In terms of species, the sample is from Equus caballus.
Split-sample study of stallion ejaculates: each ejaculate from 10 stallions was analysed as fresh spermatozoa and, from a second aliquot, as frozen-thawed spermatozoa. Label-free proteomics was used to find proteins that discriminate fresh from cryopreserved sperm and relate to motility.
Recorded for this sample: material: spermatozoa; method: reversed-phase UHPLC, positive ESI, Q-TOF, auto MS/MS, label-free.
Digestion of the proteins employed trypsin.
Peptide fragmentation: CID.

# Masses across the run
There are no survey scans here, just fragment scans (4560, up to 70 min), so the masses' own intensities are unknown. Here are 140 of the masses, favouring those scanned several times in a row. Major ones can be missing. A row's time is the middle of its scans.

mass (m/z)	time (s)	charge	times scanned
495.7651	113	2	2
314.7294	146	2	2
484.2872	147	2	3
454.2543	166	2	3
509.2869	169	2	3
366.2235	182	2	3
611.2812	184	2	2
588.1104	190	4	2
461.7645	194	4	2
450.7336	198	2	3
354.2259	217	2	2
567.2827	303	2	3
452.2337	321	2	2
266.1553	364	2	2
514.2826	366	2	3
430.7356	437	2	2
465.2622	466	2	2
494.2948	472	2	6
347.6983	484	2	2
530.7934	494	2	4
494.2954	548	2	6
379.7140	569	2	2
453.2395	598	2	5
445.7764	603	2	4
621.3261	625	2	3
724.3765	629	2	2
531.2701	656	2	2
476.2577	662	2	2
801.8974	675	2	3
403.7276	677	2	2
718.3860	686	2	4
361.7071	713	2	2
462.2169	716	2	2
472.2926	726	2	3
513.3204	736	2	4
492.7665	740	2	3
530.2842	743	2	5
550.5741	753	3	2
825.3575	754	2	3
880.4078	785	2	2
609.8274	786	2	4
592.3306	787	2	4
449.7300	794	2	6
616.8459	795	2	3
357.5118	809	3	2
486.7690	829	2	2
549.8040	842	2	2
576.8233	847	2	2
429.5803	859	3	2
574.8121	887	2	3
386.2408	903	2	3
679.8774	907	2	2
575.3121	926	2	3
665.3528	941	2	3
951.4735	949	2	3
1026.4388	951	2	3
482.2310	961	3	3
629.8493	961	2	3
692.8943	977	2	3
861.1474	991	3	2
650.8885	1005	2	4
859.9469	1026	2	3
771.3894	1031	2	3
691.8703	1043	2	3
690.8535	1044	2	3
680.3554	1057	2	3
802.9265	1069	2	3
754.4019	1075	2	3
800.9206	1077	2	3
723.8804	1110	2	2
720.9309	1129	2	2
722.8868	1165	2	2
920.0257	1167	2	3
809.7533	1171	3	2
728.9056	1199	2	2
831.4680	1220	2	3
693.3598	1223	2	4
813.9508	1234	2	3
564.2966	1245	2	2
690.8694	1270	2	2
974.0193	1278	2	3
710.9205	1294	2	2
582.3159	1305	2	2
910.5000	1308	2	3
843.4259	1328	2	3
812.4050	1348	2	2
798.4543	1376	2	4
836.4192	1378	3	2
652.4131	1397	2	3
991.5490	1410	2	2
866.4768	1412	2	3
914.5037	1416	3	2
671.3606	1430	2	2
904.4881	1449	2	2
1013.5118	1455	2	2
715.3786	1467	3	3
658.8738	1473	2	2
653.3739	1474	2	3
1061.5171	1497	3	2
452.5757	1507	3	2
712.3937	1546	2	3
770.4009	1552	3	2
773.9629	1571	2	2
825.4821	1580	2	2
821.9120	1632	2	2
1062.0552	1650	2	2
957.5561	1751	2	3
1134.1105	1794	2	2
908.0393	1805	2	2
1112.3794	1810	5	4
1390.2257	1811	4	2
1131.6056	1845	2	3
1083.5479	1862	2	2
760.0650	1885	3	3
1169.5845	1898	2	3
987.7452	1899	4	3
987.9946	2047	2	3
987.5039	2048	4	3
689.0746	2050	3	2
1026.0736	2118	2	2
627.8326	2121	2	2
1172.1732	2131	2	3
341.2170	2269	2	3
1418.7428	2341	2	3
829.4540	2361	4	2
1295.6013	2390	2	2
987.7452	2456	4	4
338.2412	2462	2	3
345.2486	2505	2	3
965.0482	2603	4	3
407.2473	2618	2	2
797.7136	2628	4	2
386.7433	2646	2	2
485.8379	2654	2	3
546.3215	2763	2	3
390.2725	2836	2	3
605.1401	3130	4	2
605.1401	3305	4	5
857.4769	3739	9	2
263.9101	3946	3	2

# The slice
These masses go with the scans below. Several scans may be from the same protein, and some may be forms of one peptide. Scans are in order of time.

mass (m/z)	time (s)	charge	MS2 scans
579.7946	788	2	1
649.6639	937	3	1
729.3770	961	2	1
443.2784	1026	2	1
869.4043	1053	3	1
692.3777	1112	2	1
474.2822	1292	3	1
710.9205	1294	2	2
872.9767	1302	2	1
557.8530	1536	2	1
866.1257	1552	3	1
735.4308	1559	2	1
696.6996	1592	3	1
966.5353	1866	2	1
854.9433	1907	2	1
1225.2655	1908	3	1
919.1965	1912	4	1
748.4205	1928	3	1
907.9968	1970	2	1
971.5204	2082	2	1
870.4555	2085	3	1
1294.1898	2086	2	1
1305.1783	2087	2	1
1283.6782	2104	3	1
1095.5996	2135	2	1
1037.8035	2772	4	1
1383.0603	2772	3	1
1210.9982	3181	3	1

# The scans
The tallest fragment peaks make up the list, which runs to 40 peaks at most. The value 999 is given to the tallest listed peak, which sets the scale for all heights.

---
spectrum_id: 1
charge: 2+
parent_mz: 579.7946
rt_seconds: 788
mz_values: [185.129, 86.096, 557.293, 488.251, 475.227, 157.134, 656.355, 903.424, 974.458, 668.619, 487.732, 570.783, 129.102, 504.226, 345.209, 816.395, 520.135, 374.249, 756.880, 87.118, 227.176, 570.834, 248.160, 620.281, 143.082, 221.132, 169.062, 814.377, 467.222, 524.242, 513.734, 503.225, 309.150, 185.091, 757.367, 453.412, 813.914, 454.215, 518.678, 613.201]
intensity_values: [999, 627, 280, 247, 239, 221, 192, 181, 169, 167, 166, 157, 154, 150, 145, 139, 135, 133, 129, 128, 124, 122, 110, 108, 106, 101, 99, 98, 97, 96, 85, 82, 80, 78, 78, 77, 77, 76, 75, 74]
Shortlist: {"LAASC(+57.02)VPDPTK": "99%"}
From: Axonemal dynein light intermediate polypeptide 1 (DNALI1, F7DKP4)
Explained peaks:
y2 +TK 248.160
y3 +P 345.209
y5 +PD 557.293
y6 +V 656.355
y7 +C(+57.02) 816.395
y8 +S 903.424
y9 +A 974.458
y9 2+ 487.732
b2 +LA 185.129
b5 +ASC(+57.02) 503.225
b8 +VPD 814.377
y1-H2O 129.102
a2 157.134
parent-H2O 2+ 570.783
int AA 143.082
Imm-L/I 86.096

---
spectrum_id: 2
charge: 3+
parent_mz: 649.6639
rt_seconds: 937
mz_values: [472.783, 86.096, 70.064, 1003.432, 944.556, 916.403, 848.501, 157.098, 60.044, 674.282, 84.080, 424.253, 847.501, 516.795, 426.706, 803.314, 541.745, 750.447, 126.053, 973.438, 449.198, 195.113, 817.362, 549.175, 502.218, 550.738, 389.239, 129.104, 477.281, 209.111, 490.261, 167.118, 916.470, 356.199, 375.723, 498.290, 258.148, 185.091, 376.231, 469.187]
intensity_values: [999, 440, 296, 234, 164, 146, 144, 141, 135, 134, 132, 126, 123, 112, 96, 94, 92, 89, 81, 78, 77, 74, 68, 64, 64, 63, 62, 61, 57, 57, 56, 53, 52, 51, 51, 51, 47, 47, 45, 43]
Shortlist: {"ADSREDEISPPPPNPVVK": "90%"}
From: cAMP-dependent protein kinase type I-alpha regulatory subunit (PRKAR1A, A0A9L0TGY4)
Explained peaks:
y7 750.447
y7 2+ 375.723
y8 +P 847.501
y8 2+ 424.253
y9 +P 944.556
y9 2+ 472.783
b6 674.282
b7 +E 803.314
b8 +I 916.403
b9 +S 1003.432
b9 2+ 502.218
b10 2+ +P 550.738
b10-H2O 2+ 541.745
int SP-CO 157.098
int PP-CO 167.118
int SP 185.091
int PP 195.113
Imm-S 60.044
Imm-P 70.064
Imm-K-NH3 84.080
Imm-L/I 86.096

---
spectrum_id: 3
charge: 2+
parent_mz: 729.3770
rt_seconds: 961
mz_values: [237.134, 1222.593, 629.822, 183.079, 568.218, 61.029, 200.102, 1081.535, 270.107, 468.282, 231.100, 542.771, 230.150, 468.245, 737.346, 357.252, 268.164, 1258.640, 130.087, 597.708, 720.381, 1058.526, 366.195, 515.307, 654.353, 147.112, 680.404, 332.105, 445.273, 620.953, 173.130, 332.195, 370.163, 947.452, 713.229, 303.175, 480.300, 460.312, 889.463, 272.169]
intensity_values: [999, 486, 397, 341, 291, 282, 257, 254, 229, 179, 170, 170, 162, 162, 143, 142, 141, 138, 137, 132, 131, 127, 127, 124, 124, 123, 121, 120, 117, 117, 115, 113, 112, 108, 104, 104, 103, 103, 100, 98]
Shortlist: {"AQSLAHLDTC(+57.02)LTK": "90%"}
From: IQ domain-containing protein N (A0A9L0S995)
Explained peaks:
y1 +K 147.112
y6 737.346
y9 +AHL 1058.526
y11 +SL 1258.640
y11 2+ 629.822
b2 +AQ 200.102
y1-NH3 130.087
y2-H2O 230.150
b3-NH3 270.107

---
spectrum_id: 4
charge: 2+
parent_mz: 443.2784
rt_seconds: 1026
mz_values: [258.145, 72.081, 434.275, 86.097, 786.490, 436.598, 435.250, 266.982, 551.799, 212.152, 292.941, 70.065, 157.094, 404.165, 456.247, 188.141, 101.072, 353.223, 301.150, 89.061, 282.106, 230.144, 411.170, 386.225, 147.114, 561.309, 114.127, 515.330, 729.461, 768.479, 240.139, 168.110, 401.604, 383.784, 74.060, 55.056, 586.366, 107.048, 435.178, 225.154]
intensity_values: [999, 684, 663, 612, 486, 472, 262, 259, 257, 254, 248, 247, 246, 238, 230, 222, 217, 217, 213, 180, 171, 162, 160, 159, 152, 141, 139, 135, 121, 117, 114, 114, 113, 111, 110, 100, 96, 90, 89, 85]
Shortlist: {"VGTLQVLR": "98%"}
From: Maestro heat like repeat family member 1 (MROH1, A0A9L0QY36)
Explained peaks:
y4 515.330
y6 +TL 729.461
y7 +G 786.490
b3 +VGT 258.145
y7-H2O 768.479
parent-H2O 2+ 434.275
Imm-V 72.081
Imm-T 74.060
Imm-L/I 86.097
Imm-Q 101.072

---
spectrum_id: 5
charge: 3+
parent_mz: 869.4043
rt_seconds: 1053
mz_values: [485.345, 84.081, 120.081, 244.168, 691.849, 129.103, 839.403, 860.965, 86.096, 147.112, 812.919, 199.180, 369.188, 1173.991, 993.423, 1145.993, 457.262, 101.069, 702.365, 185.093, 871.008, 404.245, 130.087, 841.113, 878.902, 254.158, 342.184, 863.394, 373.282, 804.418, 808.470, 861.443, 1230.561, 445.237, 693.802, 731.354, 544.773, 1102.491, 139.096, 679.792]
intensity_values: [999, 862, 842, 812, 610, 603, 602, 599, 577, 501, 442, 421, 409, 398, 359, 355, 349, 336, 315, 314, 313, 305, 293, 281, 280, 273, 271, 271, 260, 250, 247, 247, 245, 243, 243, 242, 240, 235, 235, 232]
Shortlist: {"RPDRGEEQC(+57.02)QENQELDFASGLK": "60%", "something else": "40%"}
From: A-kinase anchoring protein 4 (AKAP4, F6Y5Z4), if the peptide is right
Explained peaks:
y1 +K 147.112
y4 +SGL 404.245
b2 +RP 254.158
b3 +D 369.188
b3 2+ 185.093
b20 2+ 1173.991
b21 2+ +L 1230.561
y1-NH3 130.087
y13-NH3 2+ 731.354
parent-H2O 3+ 863.394
Imm-K-NH3 84.081
Imm-L/I 86.096
Imm-Q 101.069
Imm-F 120.081

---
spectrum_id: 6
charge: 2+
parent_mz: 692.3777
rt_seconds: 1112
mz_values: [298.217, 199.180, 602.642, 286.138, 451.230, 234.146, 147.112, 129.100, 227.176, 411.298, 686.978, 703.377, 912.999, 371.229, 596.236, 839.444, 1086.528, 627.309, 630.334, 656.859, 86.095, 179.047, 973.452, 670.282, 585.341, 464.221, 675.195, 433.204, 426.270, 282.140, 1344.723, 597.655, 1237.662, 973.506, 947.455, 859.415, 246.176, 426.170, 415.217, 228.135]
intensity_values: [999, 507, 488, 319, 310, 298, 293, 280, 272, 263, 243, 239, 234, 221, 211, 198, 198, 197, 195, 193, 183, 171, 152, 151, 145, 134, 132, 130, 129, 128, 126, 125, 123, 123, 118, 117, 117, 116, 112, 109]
Shortlist: {"LIAINVNDPEASK": "99%"}
From: inorganic diphosphatase (PPA2, A0A3Q2I8U5)
Explained peaks:
y1 +K 147.112
y2 +S 234.146
y8 859.415
y9 +N 973.452
y10 +I 1086.528
b2 +LI 227.176
b3 +A 298.217
b4 +I 411.298
b12 1237.662
a2 199.180
Imm-L/I 86.095

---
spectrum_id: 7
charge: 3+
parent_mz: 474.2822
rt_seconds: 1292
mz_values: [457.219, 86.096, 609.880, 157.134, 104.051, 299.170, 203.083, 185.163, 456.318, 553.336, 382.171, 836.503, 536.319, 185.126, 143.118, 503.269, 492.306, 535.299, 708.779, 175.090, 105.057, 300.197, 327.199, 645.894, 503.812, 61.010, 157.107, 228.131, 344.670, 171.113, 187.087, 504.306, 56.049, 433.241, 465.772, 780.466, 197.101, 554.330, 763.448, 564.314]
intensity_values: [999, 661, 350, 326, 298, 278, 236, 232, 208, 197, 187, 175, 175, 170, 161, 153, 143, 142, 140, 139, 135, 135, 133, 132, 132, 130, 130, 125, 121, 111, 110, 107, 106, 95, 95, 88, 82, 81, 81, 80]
Shortlist: {"MALVGLGVSHPVLK": "90%"}
From: Cytochrome b-c1 complex subunit 2, mitochondrial (K9K4B9)
Explained peaks:
y4 456.318
y8 836.503
y10 2+ +GL 503.812
y11 2+ +V 553.336
y12 2+ +L 609.880
b2 +MA 203.083
a2 175.090
Imm-L/I 86.096
Imm-M 104.051

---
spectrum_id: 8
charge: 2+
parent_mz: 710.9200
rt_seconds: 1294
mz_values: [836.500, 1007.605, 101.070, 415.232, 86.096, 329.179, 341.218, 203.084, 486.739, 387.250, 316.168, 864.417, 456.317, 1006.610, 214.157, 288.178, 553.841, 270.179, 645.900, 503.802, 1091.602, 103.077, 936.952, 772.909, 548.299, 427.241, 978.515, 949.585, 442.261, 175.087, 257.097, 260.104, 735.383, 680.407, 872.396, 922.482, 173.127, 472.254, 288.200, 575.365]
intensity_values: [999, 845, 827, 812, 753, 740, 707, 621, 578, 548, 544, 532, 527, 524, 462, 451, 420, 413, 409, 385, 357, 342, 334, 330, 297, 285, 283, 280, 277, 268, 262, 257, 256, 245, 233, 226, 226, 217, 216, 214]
The same neutral mass as scan 7, in a different charge state and at about the same time. Shared peaks include scan 7's b2, y4, y8 and y10 2+.
Shortlist: {"MALVGLGVSHPVLK": "99%"}
From: Cytochrome b-c1 complex subunit 2, mitochondrial (K9K4B9)
Explained peaks:
y4 456.317
y6 +SH 680.407
y8 +GV 836.500
y9 +L 949.585
y10 +G 1006.610
y10 2+ 503.802
b2 +MA 203.084
b3 +L 316.168
b4 +V 415.232
b5 +G 472.254
a2 175.087
a3 288.178
int LVG 270.179
int ALVG 341.218
Imm-L/I 86.096
Probably mixed in: LSQLLESTMQIR (2+, m/z 709.89): y2 288.200, b3 329.179, b4 442.261, y6 735.383, y7 864.417

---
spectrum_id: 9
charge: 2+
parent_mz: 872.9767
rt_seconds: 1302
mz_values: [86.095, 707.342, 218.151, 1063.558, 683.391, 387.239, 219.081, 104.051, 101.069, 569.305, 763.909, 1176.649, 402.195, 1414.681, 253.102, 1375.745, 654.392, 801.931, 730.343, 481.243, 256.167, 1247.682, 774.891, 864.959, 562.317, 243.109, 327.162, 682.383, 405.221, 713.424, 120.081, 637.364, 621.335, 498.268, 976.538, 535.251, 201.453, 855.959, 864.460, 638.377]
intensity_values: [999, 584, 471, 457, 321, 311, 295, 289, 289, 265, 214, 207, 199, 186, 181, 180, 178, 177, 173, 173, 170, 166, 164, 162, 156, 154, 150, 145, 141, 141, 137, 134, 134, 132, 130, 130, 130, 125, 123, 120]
Shortlist: {"AALNQALSSDVLGSTVAK": "99%"}
From: IQ domain-containing protein N (A0A9L0S995)
Explained peaks:
y2 +AK 218.151
y6 562.317
y10 976.538
y11 +S 1063.558
y12 +L 1176.649
y13 +A 1247.682
y14 +Q 1375.745
y16 2+ +LN 801.931
b3 +AAL 256.167
b5 +NQ 498.268
b6 +A 569.305
b7 +L 682.383
b5-NH3 481.243
a7 654.392
parent-NH3 2+ 864.460
int NQ 243.109
Imm-L/I 86.095
parent-NH3 2+ 13C 864.959

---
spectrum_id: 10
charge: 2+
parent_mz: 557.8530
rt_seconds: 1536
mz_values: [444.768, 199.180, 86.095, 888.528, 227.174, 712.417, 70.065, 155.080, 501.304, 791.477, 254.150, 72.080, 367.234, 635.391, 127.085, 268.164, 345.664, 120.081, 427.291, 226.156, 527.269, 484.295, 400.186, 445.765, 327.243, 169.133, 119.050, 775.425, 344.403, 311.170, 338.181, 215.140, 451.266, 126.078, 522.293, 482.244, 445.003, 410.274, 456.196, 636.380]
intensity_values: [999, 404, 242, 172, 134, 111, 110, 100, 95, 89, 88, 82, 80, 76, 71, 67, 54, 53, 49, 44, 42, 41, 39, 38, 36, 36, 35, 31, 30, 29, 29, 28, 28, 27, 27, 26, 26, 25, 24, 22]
Shortlist: {"LLPGVLALYR": "99%"}
From: Maestro heat like repeat family member 1 (MROH1, A0A9L0QY36)
Explained peaks:
y2 +YR 338.181
y3 +L 451.266
y4 +A 522.293
y5 +L 635.391
y7 +GV 791.477
y8 +P 888.528
y8 2+ 444.768
y9 2+ +L 501.304
b2 +LL 227.174
a2 199.180
int PG-CO 127.085
int PG 155.080
int PGV 254.150
int LPG 268.164
int LPGV 367.234
Imm-P 70.065
Imm-V 72.080
Imm-L/I 86.095

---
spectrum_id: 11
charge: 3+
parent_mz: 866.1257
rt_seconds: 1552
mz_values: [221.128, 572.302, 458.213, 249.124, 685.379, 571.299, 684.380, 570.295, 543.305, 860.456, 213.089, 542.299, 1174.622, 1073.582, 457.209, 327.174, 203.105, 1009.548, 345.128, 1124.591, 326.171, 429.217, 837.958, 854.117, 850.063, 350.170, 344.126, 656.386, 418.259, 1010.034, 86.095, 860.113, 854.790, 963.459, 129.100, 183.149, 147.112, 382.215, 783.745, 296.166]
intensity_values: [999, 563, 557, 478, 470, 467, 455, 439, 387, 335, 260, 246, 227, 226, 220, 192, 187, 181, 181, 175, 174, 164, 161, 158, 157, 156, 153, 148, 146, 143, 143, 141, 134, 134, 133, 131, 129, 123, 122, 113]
Shortlist: {"TFTTQETITNAETAKEWLLLSAK": "90%"}
From: Glucose-6-phosphate isomerase (GPI, A0A9L0SXU9)
Explained peaks:
y1 +K 147.112
y4 +LSA 418.259
y15 2+ 837.958
y18 2+ +ETI 1009.548
y19 2+ +Q 1073.582
y21 2+ +TT 1174.622
b2 +TF 249.124
b3 +T 350.170
a2 221.128
parent-H2O 3+ 860.113
parent-NH3 3+ 860.456
int EWL 429.217
int EWLL 542.299
Imm-L/I 86.095

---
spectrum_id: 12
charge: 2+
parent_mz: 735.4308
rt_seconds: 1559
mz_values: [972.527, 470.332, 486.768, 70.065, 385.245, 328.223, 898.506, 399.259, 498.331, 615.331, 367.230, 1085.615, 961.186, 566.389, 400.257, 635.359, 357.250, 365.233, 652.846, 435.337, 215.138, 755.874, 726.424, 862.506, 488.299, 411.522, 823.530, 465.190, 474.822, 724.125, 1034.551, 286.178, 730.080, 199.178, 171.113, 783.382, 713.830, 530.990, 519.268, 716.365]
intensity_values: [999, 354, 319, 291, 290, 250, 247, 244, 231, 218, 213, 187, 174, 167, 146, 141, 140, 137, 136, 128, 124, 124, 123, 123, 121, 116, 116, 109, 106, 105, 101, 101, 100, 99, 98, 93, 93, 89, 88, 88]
Shortlist: {"VATLLPLAATC(+57.02)ALR": "90%"}
From: Maestro heat like repeat family member 1 (MROH1, A0A9L0QY36)
Explained peaks:
y4 519.268
y9 972.527
y9 2+ 486.768
y10 +L 1085.615
b2 +VA 171.113
b4 +TL 385.245
b5 +L 498.331
b4-H2O 367.230
a4 357.250
a5 470.332
parent-H2O 2+ 726.424
int ATL 286.178
int TLL 328.223
int ATLL 399.259
Imm-P 70.065

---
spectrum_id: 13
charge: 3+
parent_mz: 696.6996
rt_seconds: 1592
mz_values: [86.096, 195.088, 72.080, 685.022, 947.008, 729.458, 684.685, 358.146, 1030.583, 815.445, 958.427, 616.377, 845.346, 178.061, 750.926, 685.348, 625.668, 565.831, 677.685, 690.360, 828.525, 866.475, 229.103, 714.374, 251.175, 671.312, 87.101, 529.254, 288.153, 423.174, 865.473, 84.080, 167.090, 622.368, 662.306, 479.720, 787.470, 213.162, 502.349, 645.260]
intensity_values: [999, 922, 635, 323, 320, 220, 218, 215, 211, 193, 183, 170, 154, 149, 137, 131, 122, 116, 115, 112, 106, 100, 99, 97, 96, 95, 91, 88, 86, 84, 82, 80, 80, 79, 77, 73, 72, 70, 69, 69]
Shortlist: {"GHYTEGAELVDSVLDVVRK at M+1": "90%"}
From: Tubulin beta chain (TUBB4A, A0A3Q2H3R5)
Explained peaks:
y4 2+ 251.175
y5 +D 616.377
y6 +L 729.458
y7 +V 828.525
y9 +DS 1030.583
y16 2+ 865.473
y17 2+ +Y 947.008
b2 +GH 195.088
b3 +Y 358.146
b6 +TEG 645.260
b8 +AE 845.346
b8 2+ 423.174
b9 +L 958.427
b9 2+ 479.720
b10 2+ +V 529.254
a2 167.090
parent-H2O 3+ 690.360
int LV 213.162
Imm-V 72.080
Imm-K-NH3 84.080
Imm-L/I 86.096
Imm-L/I 13C 87.101

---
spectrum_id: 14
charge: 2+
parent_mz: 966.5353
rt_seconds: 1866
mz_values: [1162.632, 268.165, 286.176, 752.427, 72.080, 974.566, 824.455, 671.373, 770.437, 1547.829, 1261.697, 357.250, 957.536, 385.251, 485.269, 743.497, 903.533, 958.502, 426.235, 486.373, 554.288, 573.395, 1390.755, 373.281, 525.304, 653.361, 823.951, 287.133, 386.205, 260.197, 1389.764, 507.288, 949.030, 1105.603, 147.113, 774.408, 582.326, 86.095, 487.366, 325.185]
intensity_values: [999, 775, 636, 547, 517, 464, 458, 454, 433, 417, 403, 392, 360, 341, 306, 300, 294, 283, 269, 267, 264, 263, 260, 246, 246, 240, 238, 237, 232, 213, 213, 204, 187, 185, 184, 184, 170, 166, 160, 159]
Shortlist: {"VSVVGTGAVGMAC(+57.02)AVSILLK": "99%"}
From: L-lactate dehydrogenase (LDHAL6B, A0A9L0SXS2)
Explained peaks:
y1 +K 147.113
y2 +L 260.197
y3 +L 373.281
y5 +SI 573.395
y7 +AV 743.497
y8 +C(+57.02) 903.533
y9 +A 974.566
y10 +M 1105.603
y11 +G 1162.632
y12 +V 1261.697
y14 +GA 1389.764
y16 +GT 1547.829
y16 2+ 774.408
y17 2+ +V 823.951
b3 +VSV 286.176
b4 +V 385.251
b8 671.373
b9 +V 770.437
b11 +GM 958.502
b3-H2O 268.165
b6-H2O 525.304
b7-H2O 582.326
b8-H2O 653.361
b9-H2O 752.427
a4 357.250
parent-H2O 2+ 957.536
int GTGA 287.133
Imm-V 72.080
Imm-L/I 86.095
y17 2+ 13C 824.455

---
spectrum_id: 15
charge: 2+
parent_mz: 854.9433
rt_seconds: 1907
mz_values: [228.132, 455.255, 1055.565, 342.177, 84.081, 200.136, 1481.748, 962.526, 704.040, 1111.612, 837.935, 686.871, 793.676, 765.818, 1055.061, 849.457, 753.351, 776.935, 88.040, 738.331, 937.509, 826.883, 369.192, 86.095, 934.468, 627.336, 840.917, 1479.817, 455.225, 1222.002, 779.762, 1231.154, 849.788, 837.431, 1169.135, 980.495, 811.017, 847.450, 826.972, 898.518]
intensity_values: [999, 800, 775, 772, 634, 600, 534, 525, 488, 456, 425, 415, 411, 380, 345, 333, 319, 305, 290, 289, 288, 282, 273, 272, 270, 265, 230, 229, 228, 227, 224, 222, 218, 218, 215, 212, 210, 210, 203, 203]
Shortlist: {"LNASSWLNSFLELSK": "60%", "something else": "40%"}
From: Hormone-sensitive lipase (LIPE, A0A5F5PSX1), if the peptide is right
Explained peaks:
y8 937.509
y13 1481.748
b2 +LN 228.132
b5-H2O 455.225
a2 200.136
Imm-K-NH3 84.081
Imm-L/I 86.095

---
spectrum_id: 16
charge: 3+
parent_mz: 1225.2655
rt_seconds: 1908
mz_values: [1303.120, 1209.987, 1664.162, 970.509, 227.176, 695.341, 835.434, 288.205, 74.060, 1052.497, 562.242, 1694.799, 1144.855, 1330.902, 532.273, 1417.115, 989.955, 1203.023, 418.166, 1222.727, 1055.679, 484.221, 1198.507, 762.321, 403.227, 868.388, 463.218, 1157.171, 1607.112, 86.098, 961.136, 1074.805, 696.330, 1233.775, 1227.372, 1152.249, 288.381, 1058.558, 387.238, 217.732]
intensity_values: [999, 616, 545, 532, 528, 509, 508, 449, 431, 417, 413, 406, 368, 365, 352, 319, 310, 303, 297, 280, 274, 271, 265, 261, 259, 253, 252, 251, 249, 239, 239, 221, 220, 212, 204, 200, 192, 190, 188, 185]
Shortlist: {"LLLLNQFHDVVTGSC(+57.02)IQLVAEEAMC(+57.02)HYEDIR": "90%"}
From: alpha-mannosidase (MAN2C1, F6YTG8)
Explained peaks:
y2 +IR 288.205
y3 +D 403.227
y4 +E 532.273
y5 +Y 695.341
y8 2+ +MC(+57.02)H 562.242
y12 2+ 762.321
y14 2+ +LV 868.388
b2 +LL 227.176
Imm-T 74.060
Imm-L/I 86.098

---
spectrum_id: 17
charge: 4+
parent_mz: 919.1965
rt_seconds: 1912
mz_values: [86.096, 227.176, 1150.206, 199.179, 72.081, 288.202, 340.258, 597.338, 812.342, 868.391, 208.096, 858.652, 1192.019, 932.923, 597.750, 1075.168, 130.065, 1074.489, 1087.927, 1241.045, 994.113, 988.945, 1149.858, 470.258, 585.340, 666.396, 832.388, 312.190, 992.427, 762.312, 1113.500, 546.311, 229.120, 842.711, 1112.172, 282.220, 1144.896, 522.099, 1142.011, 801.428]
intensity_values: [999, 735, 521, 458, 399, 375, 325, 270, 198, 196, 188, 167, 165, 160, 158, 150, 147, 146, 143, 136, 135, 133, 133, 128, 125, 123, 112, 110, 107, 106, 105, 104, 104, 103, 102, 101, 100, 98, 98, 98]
The same neutral mass as scan 16, at another charge and at about the same time. Shared peaks include scan 16's b2, y2, y12 2+ and y14 2+.
Shortlist: {"LLLLNQFHDVVTGSC(+57.02)IQLVAEEAMC(+57.02)HYEDIR": "90%"}
From: alpha-mannosidase (MAN2C1, F6YTG8)
Explained peaks:
y2 +IR 288.202
y6 832.388
y7 +C(+57.02) 992.427
y9 2+ +AM 597.750
y12 2+ +AEE 762.312
y14 2+ +LV 868.391
y16 2+ +IQ 988.945
y21 2+ 1241.045
y27 3+ 1074.489
y28 3+ +L 1112.172
y29 3+ +L 1149.858
b2 +LL 227.176
b3 +L 340.258
b10 2+ 597.338
a2 199.179
Imm-V 72.081
Imm-L/I 86.096

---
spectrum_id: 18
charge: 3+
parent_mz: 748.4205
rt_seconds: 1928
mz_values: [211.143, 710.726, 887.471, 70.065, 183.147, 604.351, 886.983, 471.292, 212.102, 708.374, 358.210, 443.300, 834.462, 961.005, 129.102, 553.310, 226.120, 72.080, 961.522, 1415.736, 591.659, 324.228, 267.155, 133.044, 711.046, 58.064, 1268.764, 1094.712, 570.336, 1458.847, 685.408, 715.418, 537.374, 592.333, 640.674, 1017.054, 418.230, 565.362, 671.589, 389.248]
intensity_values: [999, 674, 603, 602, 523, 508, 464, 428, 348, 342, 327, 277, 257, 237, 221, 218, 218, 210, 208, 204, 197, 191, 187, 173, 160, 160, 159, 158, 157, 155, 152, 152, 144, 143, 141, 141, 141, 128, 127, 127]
Shortlist: {"IPIFPLFPNVDGVVMGKPFR": "90%"}
From: EF-hand calcium binding domain 3 (A0A9L0S9M7)
Explained peaks:
y5 604.351
y7 +VM 834.462
y13 1415.736
y13 2+ 708.374
y16 2+ +PLF 886.983
y17 3+ +F 640.674
y18 2+ +I 1017.054
b2 +IP 211.143
b3 +I 324.228
b4 +F 471.292
b18 2+ 961.522
a2 183.147
a4 443.300
int PN 212.102
int PIF 358.210
int PIFPLF 715.418
Imm-P 70.065
Imm-V 72.080

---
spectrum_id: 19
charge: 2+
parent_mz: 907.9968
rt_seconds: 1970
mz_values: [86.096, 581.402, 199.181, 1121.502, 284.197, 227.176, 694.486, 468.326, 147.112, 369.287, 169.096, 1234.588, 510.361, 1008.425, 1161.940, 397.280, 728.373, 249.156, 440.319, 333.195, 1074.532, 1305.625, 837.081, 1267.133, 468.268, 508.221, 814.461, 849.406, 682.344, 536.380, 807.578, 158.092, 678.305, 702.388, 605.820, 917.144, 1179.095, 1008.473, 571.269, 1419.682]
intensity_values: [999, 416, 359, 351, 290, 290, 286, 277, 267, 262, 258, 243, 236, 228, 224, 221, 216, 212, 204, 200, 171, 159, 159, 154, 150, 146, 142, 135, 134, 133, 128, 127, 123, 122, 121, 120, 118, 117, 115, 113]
Shortlist: {"ILGILALIDQSETDWK": "99%"}
From: inorganic diphosphatase (PPA2, A0A3Q2I8U5)
Explained peaks:
y1 +K 147.112
y2 +W 333.195
y5 +ETD 678.305
y8 +DQS 1008.425
y9 +I 1121.502
y10 +L 1234.588
y11 +A 1305.625
b2 +IL 227.176
b3 +G 284.197
b4 +I 397.280
b5 +L 510.361
b6 +A 581.402
b7 +L 694.486
b8 +I 807.578
a2 199.181
a4 369.287
Imm-L/I 86.096

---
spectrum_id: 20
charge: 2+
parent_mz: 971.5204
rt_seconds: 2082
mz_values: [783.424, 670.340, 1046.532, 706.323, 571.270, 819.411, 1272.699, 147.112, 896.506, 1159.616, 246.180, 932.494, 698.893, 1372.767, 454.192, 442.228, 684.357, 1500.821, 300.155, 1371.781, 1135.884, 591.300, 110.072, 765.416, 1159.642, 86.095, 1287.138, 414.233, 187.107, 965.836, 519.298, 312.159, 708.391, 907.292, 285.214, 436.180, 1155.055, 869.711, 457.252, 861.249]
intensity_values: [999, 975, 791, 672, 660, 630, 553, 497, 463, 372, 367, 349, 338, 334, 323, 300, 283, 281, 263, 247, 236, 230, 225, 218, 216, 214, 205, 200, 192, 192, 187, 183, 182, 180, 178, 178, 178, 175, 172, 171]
Shortlist: {"DVGGLEVLINLLDTDEVK": "99%"}
From: Outer dynein arm-docking complex subunit 2 (ODAD2, F6UYH7)
Explained peaks:
y1 +K 147.112
y2 +V 246.180
y5 +TDE 591.300
y6 +D 706.323
y7 +L 819.411
y8 +L 932.494
y9 +N 1046.532
y10 +I 1159.616
y11 +L 1272.699
y12 +V 1371.781
y13 +E 1500.821
b5 442.228
b6 +E 571.270
b7 +V 670.340
b8 +L 783.424
b9 +I 896.506
b8-H2O 765.416
a2 187.107
a5 414.233
int GLE 300.155
Imm-L/I 86.095

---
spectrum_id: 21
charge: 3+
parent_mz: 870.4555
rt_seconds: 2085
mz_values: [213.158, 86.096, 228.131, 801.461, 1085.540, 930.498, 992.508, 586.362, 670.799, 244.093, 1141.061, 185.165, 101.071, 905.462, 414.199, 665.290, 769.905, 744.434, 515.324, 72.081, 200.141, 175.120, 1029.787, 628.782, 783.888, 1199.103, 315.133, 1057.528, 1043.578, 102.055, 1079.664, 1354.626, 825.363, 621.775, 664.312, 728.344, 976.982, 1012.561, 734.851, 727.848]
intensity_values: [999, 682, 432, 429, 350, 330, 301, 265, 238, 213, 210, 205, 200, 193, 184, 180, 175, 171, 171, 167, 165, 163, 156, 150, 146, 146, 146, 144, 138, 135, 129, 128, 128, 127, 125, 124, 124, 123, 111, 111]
Shortlist: {"IVVQGEPGDEFFIILEGSAAVLQR + a sodium ion in place of a proton (+21.982 Da) (site open)": "40%", "something else": "60%"}
From: cAMP-dependent protein kinase type I-alpha regulatory subunit (PRKAR1A, A0A9L0TGY4), if the peptide is right
Explained peaks:
y1 +R 175.120
y4 +VLQ 515.324
y5 +A 586.362
y7 +SA 744.434
y8 +G 801.461
y9 +E 930.498
y10 +L 1043.578
y18 2+ 992.508
y20 2+ +GE 1085.540
y22 2+ +VQ 1199.103
b2 +IV 213.158
y21-NH3 2+ 1141.061
a2 185.165
int VQGE 414.199
Imm-V 72.081
Imm-L/I 86.096
Imm-Q 101.071
Imm-E 102.055

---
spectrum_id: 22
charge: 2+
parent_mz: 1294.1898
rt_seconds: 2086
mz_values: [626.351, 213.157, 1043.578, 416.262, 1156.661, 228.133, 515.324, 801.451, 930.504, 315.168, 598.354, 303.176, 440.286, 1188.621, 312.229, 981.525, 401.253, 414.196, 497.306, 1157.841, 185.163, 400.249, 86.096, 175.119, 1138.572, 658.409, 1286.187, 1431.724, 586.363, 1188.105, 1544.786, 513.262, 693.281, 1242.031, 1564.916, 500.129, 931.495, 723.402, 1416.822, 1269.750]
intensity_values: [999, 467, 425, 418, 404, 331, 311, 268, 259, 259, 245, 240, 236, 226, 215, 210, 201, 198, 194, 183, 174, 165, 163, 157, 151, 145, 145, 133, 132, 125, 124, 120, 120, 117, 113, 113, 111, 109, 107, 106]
Shortlist: {"IVVQGEPGDEFFIILEGSAAVLQR": "99%"}
From: cAMP-dependent protein kinase type I-alpha regulatory subunit (PRKAR1A, A0A9L0TGY4)
Explained peaks:
y1 +R 175.119
y2 +Q 303.176
y3 +L 416.262
y4 +V 515.324
y5 +A 586.363
y8 +GSA 801.451
y9 +E 930.504
y10 +L 1043.578
y11 +I 1156.661
y12 +I 1269.750
y13 +F 1416.822
y18 2+ 981.525
y21 2+ +QGE 1138.572
y22 2+ +V 1188.105
b2 +IV 213.157
b3 +V 312.229
b4 +Q 440.286
b5 +G 497.306
b6 +E 626.351
b7 +P 723.402
b13 1431.724
b14 +I 1544.786
a2 185.163
a6 598.354
int VQ 228.133
int VQGE 414.196
int PGDEFF 693.281
Imm-L/I 86.096

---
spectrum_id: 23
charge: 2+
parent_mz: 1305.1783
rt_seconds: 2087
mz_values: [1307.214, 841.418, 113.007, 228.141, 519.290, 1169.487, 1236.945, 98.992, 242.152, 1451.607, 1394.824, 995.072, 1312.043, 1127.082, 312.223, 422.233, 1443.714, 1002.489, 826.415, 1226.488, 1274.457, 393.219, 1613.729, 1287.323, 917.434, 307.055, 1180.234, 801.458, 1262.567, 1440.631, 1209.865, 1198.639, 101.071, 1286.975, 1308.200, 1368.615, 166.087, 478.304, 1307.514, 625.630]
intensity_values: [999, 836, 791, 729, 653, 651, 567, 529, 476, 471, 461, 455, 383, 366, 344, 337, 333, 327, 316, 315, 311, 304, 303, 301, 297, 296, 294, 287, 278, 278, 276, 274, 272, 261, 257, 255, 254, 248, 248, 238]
Shortlist: none found

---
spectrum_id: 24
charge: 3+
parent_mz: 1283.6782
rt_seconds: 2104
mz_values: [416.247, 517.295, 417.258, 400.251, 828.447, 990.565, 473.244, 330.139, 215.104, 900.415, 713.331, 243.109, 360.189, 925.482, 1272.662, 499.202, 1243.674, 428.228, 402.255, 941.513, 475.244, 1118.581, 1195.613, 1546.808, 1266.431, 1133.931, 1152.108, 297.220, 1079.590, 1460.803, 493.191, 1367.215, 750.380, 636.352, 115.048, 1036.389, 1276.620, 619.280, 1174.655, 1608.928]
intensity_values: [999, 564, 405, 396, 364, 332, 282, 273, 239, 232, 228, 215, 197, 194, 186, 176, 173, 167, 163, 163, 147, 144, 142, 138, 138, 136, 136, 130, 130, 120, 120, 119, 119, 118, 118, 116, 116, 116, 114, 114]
Shortlist: {"NQSPGGLLQLPHVEALLVLC(+57.02)YSIVENTC(+57.02)IITPTAK": "60%", "something else": "40%"}
From: Acrosin-binding protein (ACRBP, A0A9L0R2I4), if the peptide is right
Explained peaks:
y4 416.247
y5 +T 517.295
y10 1118.581
y14 1546.808
b2 +NQ 243.109
b3 +S 330.139
b19 2+ 990.565
b21 2+ +C(+57.02)Y 1152.108
b22 2+ +S 1195.613
b8-NH3 750.380

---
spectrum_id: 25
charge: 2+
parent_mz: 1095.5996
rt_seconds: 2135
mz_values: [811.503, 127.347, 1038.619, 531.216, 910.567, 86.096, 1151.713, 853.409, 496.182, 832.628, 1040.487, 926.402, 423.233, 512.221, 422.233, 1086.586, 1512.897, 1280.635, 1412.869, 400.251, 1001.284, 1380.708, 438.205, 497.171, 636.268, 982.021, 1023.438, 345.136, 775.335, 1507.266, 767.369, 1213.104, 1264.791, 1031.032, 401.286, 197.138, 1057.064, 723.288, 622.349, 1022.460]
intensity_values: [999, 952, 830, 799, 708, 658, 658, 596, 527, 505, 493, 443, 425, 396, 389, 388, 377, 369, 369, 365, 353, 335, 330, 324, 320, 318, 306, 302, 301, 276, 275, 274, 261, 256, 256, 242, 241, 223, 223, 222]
Shortlist: {"WNETFTFIIQVPELALIR": "90%"}
From: Phosphoinositide phospholipase C (PLCZ1, A0A0B4KE72)
Explained peaks:
y3 +LIR 401.286
y7 811.503
y8 +V 910.567
y9 +Q 1038.619
y10 +I 1151.713
y11 +I 1264.791
y13 +TF 1512.897
b4 531.216
b7 +FTF 926.402
b10 +IIQ 1280.635
b8-NH3 1022.460
parent-H2O 2+ 1086.586
int NET 345.136
Imm-L/I 86.096

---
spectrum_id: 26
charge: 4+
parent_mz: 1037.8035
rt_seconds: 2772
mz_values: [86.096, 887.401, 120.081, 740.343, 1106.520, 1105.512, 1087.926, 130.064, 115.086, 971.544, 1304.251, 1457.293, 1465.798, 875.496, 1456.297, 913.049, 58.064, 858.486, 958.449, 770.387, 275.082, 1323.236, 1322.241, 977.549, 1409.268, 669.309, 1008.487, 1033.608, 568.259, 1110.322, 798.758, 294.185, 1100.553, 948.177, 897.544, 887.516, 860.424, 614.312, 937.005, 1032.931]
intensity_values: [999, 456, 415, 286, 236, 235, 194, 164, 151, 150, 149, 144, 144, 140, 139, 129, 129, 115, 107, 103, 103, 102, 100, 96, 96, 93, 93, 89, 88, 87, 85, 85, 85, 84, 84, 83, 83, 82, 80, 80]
Shortlist: {"MSSFQLNLSPLKEPLGFIKVLEWIASIFAFATC(+57.02)GGFK at M+1": "85%", "something else": "15%"}
From: Synaptophysin like 1 (SYPL1, A0A3Q2HJM2)
Explained peaks:
y2 +FK 294.185
y5 +C(+57.02)GG 568.259
y6 +T 669.309
y7 +A 740.343
y8 +F 887.401
y9 +A 958.449
y10 +F 1105.512
b9 1008.487
b25 3+ 948.177
b26-H2O 2+ 1456.297
int C(+57.02)GG 275.082
Imm-L/I 86.096
Imm-F 120.081
y10 13C 1106.520

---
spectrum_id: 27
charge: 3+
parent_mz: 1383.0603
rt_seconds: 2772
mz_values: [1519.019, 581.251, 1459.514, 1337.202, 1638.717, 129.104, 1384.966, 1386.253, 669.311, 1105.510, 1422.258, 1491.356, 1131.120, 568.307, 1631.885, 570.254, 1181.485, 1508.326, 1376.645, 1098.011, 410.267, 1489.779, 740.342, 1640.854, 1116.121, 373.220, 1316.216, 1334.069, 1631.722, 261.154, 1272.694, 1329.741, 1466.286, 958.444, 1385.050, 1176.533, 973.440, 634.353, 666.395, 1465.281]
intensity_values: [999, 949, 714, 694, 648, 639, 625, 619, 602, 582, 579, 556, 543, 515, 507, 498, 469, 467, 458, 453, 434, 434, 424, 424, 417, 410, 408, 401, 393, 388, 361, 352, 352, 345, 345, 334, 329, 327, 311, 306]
Shortlist: {"MSSFQLNLSPLKEPLGFIKVLEWIASIFAFATC(+57.02)GGFK": "60%", "something else": "40%"}
From: Synaptophysin like 1 (SYPL1, A0A3Q2HJM2), if the peptide is right
Explained peaks:
y6 669.311
y7 +A 740.342
y9 +AF 958.444
y10 +F 1105.510
y13 +ASI 1376.645
y14 +I 1489.779
b23 2+ 1329.741
b24 2+ +I 1386.253
b26 2+ +AS 1465.281
y1-H2O 129.104

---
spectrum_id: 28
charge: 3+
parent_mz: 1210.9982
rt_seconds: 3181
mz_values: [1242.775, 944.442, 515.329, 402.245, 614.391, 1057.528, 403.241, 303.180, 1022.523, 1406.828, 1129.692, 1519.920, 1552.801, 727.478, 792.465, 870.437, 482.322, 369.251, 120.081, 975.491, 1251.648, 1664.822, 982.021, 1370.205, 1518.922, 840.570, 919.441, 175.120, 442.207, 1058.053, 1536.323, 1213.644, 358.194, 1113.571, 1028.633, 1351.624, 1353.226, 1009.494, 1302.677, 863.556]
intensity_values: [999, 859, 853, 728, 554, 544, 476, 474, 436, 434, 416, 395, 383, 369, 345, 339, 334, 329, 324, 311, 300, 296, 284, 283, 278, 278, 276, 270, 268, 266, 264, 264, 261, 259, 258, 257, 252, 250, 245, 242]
Shortlist: {"FINWPWSDFFRTFIAAILYLTTSIIVLVQR": "90%"}
From: Proteolipid protein 2 (A0A9L0SJA1)
Explained peaks:
y1 +R 175.120
y2 +Q 303.180
y3 +V 402.245
y4 +L 515.329
y5 +V 614.391
y6 +I 727.478
y7 +I 840.570
y9 +TS 1028.633
y10 +T 1129.692
y11 +L 1242.775
y13 +LY 1518.922
b18 2+ 1113.571
b20 2+ +YL 1251.648
int IAAI 369.251
Imm-F 120.081
y13 13C 1519.920

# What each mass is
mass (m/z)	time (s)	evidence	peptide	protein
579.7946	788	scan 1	LAASC(+57.02)VPDPTK	DNALI1
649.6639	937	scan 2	ADSREDEISPPPPNPVVK	PRKAR1A
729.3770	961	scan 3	AQSLAHLDTC(+57.02)LTK	IQ domain-containing protein N (A0A9L0S995)
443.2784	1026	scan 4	VGTLQVLR	MROH1
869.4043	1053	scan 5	RPDRGEEQC(+57.02)QENQELDFASGLK (uncertain)	AKAP4, if the peptide is right
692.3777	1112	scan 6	LIAINVNDPEASK	PPA2
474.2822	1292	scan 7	MALVGLGVSHPVLK	Cytochrome b-c1 complex subunit 2, mitochondrial (K9K4B9)
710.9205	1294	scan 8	MALVGLGVSHPVLK	Cytochrome b-c1 complex subunit 2, mitochondrial (K9K4B9)
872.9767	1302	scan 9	AALNQALSSDVLGSTVAK	IQ domain-containing protein N (A0A9L0S995)
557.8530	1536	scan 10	LLPGVLALYR	MROH1
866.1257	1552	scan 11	TFTTQETITNAETAKEWLLLSAK	GPI
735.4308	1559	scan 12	VATLLPLAATC(+57.02)ALR	MROH1
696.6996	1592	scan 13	GHYTEGAELVDSVLDVVRK at M+1	TUBB4A
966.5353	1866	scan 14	VSVVGTGAVGMAC(+57.02)AVSILLK	LDHAL6B
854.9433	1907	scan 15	LNASSWLNSFLELSK (uncertain)	LIPE, if the peptide is right
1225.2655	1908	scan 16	LLLLNQFHDVVTGSC(+57.02)IQLVAEEAMC(+57.02)HYEDIR	MAN2C1
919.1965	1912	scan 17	LLLLNQFHDVVTGSC(+57.02)IQLVAEEAMC(+57.02)HYEDIR	MAN2C1
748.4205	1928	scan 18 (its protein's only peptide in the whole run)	IPIFPLFPNVDGVVMGKPFR	EF-hand calcium binding domain 3 (A0A9L0S9M7) (rests on one peptide)
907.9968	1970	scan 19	ILGILALIDQSETDWK	PPA2
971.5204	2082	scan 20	DVGGLEVLINLLDTDEVK	ODAD2
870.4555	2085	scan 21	IVVQGEPGDEFFIILEGSAAVLQR and a sodium ion in place of a proton (+21.982 Da), position not fixed by the fragments (only a guess)	PRKAR1A, if the peptide is right
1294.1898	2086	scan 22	IVVQGEPGDEFFIILEGSAAVLQR	PRKAR1A
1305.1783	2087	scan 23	unassigned	-
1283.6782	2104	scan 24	NQSPGGLLQLPHVEALLVLC(+57.02)YSIVENTC(+57.02)IITPTAK (uncertain)	ACRBP, if the peptide is right
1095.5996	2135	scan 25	WNETFTFIIQVPELALIR	PLCZ1
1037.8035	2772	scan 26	MSSFQLNLSPLKEPLGFIKVLEWIASIFAFATC(+57.02)GGFK at M+1	SYPL1
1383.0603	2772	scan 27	MSSFQLNLSPLKEPLGFIKVLEWIASIFAFATC(+57.02)GGFK (uncertain)	SYPL1, if the peptide is right
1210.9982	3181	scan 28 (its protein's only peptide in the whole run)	FINWPWSDFFRTFIAAILYLTTSIIVLVQR	Proteolipid protein 2 (A0A9L0SJA1) (rests on one peptide)

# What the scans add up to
- Scans 2 and 22: 2 peptides of cAMP-dependent protein kinase type I-alpha regulatory subunit (PRKAR1A, A0A9L0TGY4). These scans cover residues 78-95 and 285-308 of its 384 residues. Scan 21 may belong here too.
- Scans 3 and 9: 2 peptides of IQ domain-containing protein N (A0A9L0S995). These scans cover residues 827-839 and 1032-1049 of its 3469 residues.
- Scans 4, 10 and 12: 3 peptides of Maestro heat like repeat family member 1 (MROH1, A0A9L0QY36). These scans cover residues 266-275, 367-374 and 1189-1202 of its 1654 residues.
- Scans 6 and 19: 2 peptides of inorganic diphosphatase (PPA2, A0A3Q2I8U5). These scans cover residues 170-198 of its 330 residues.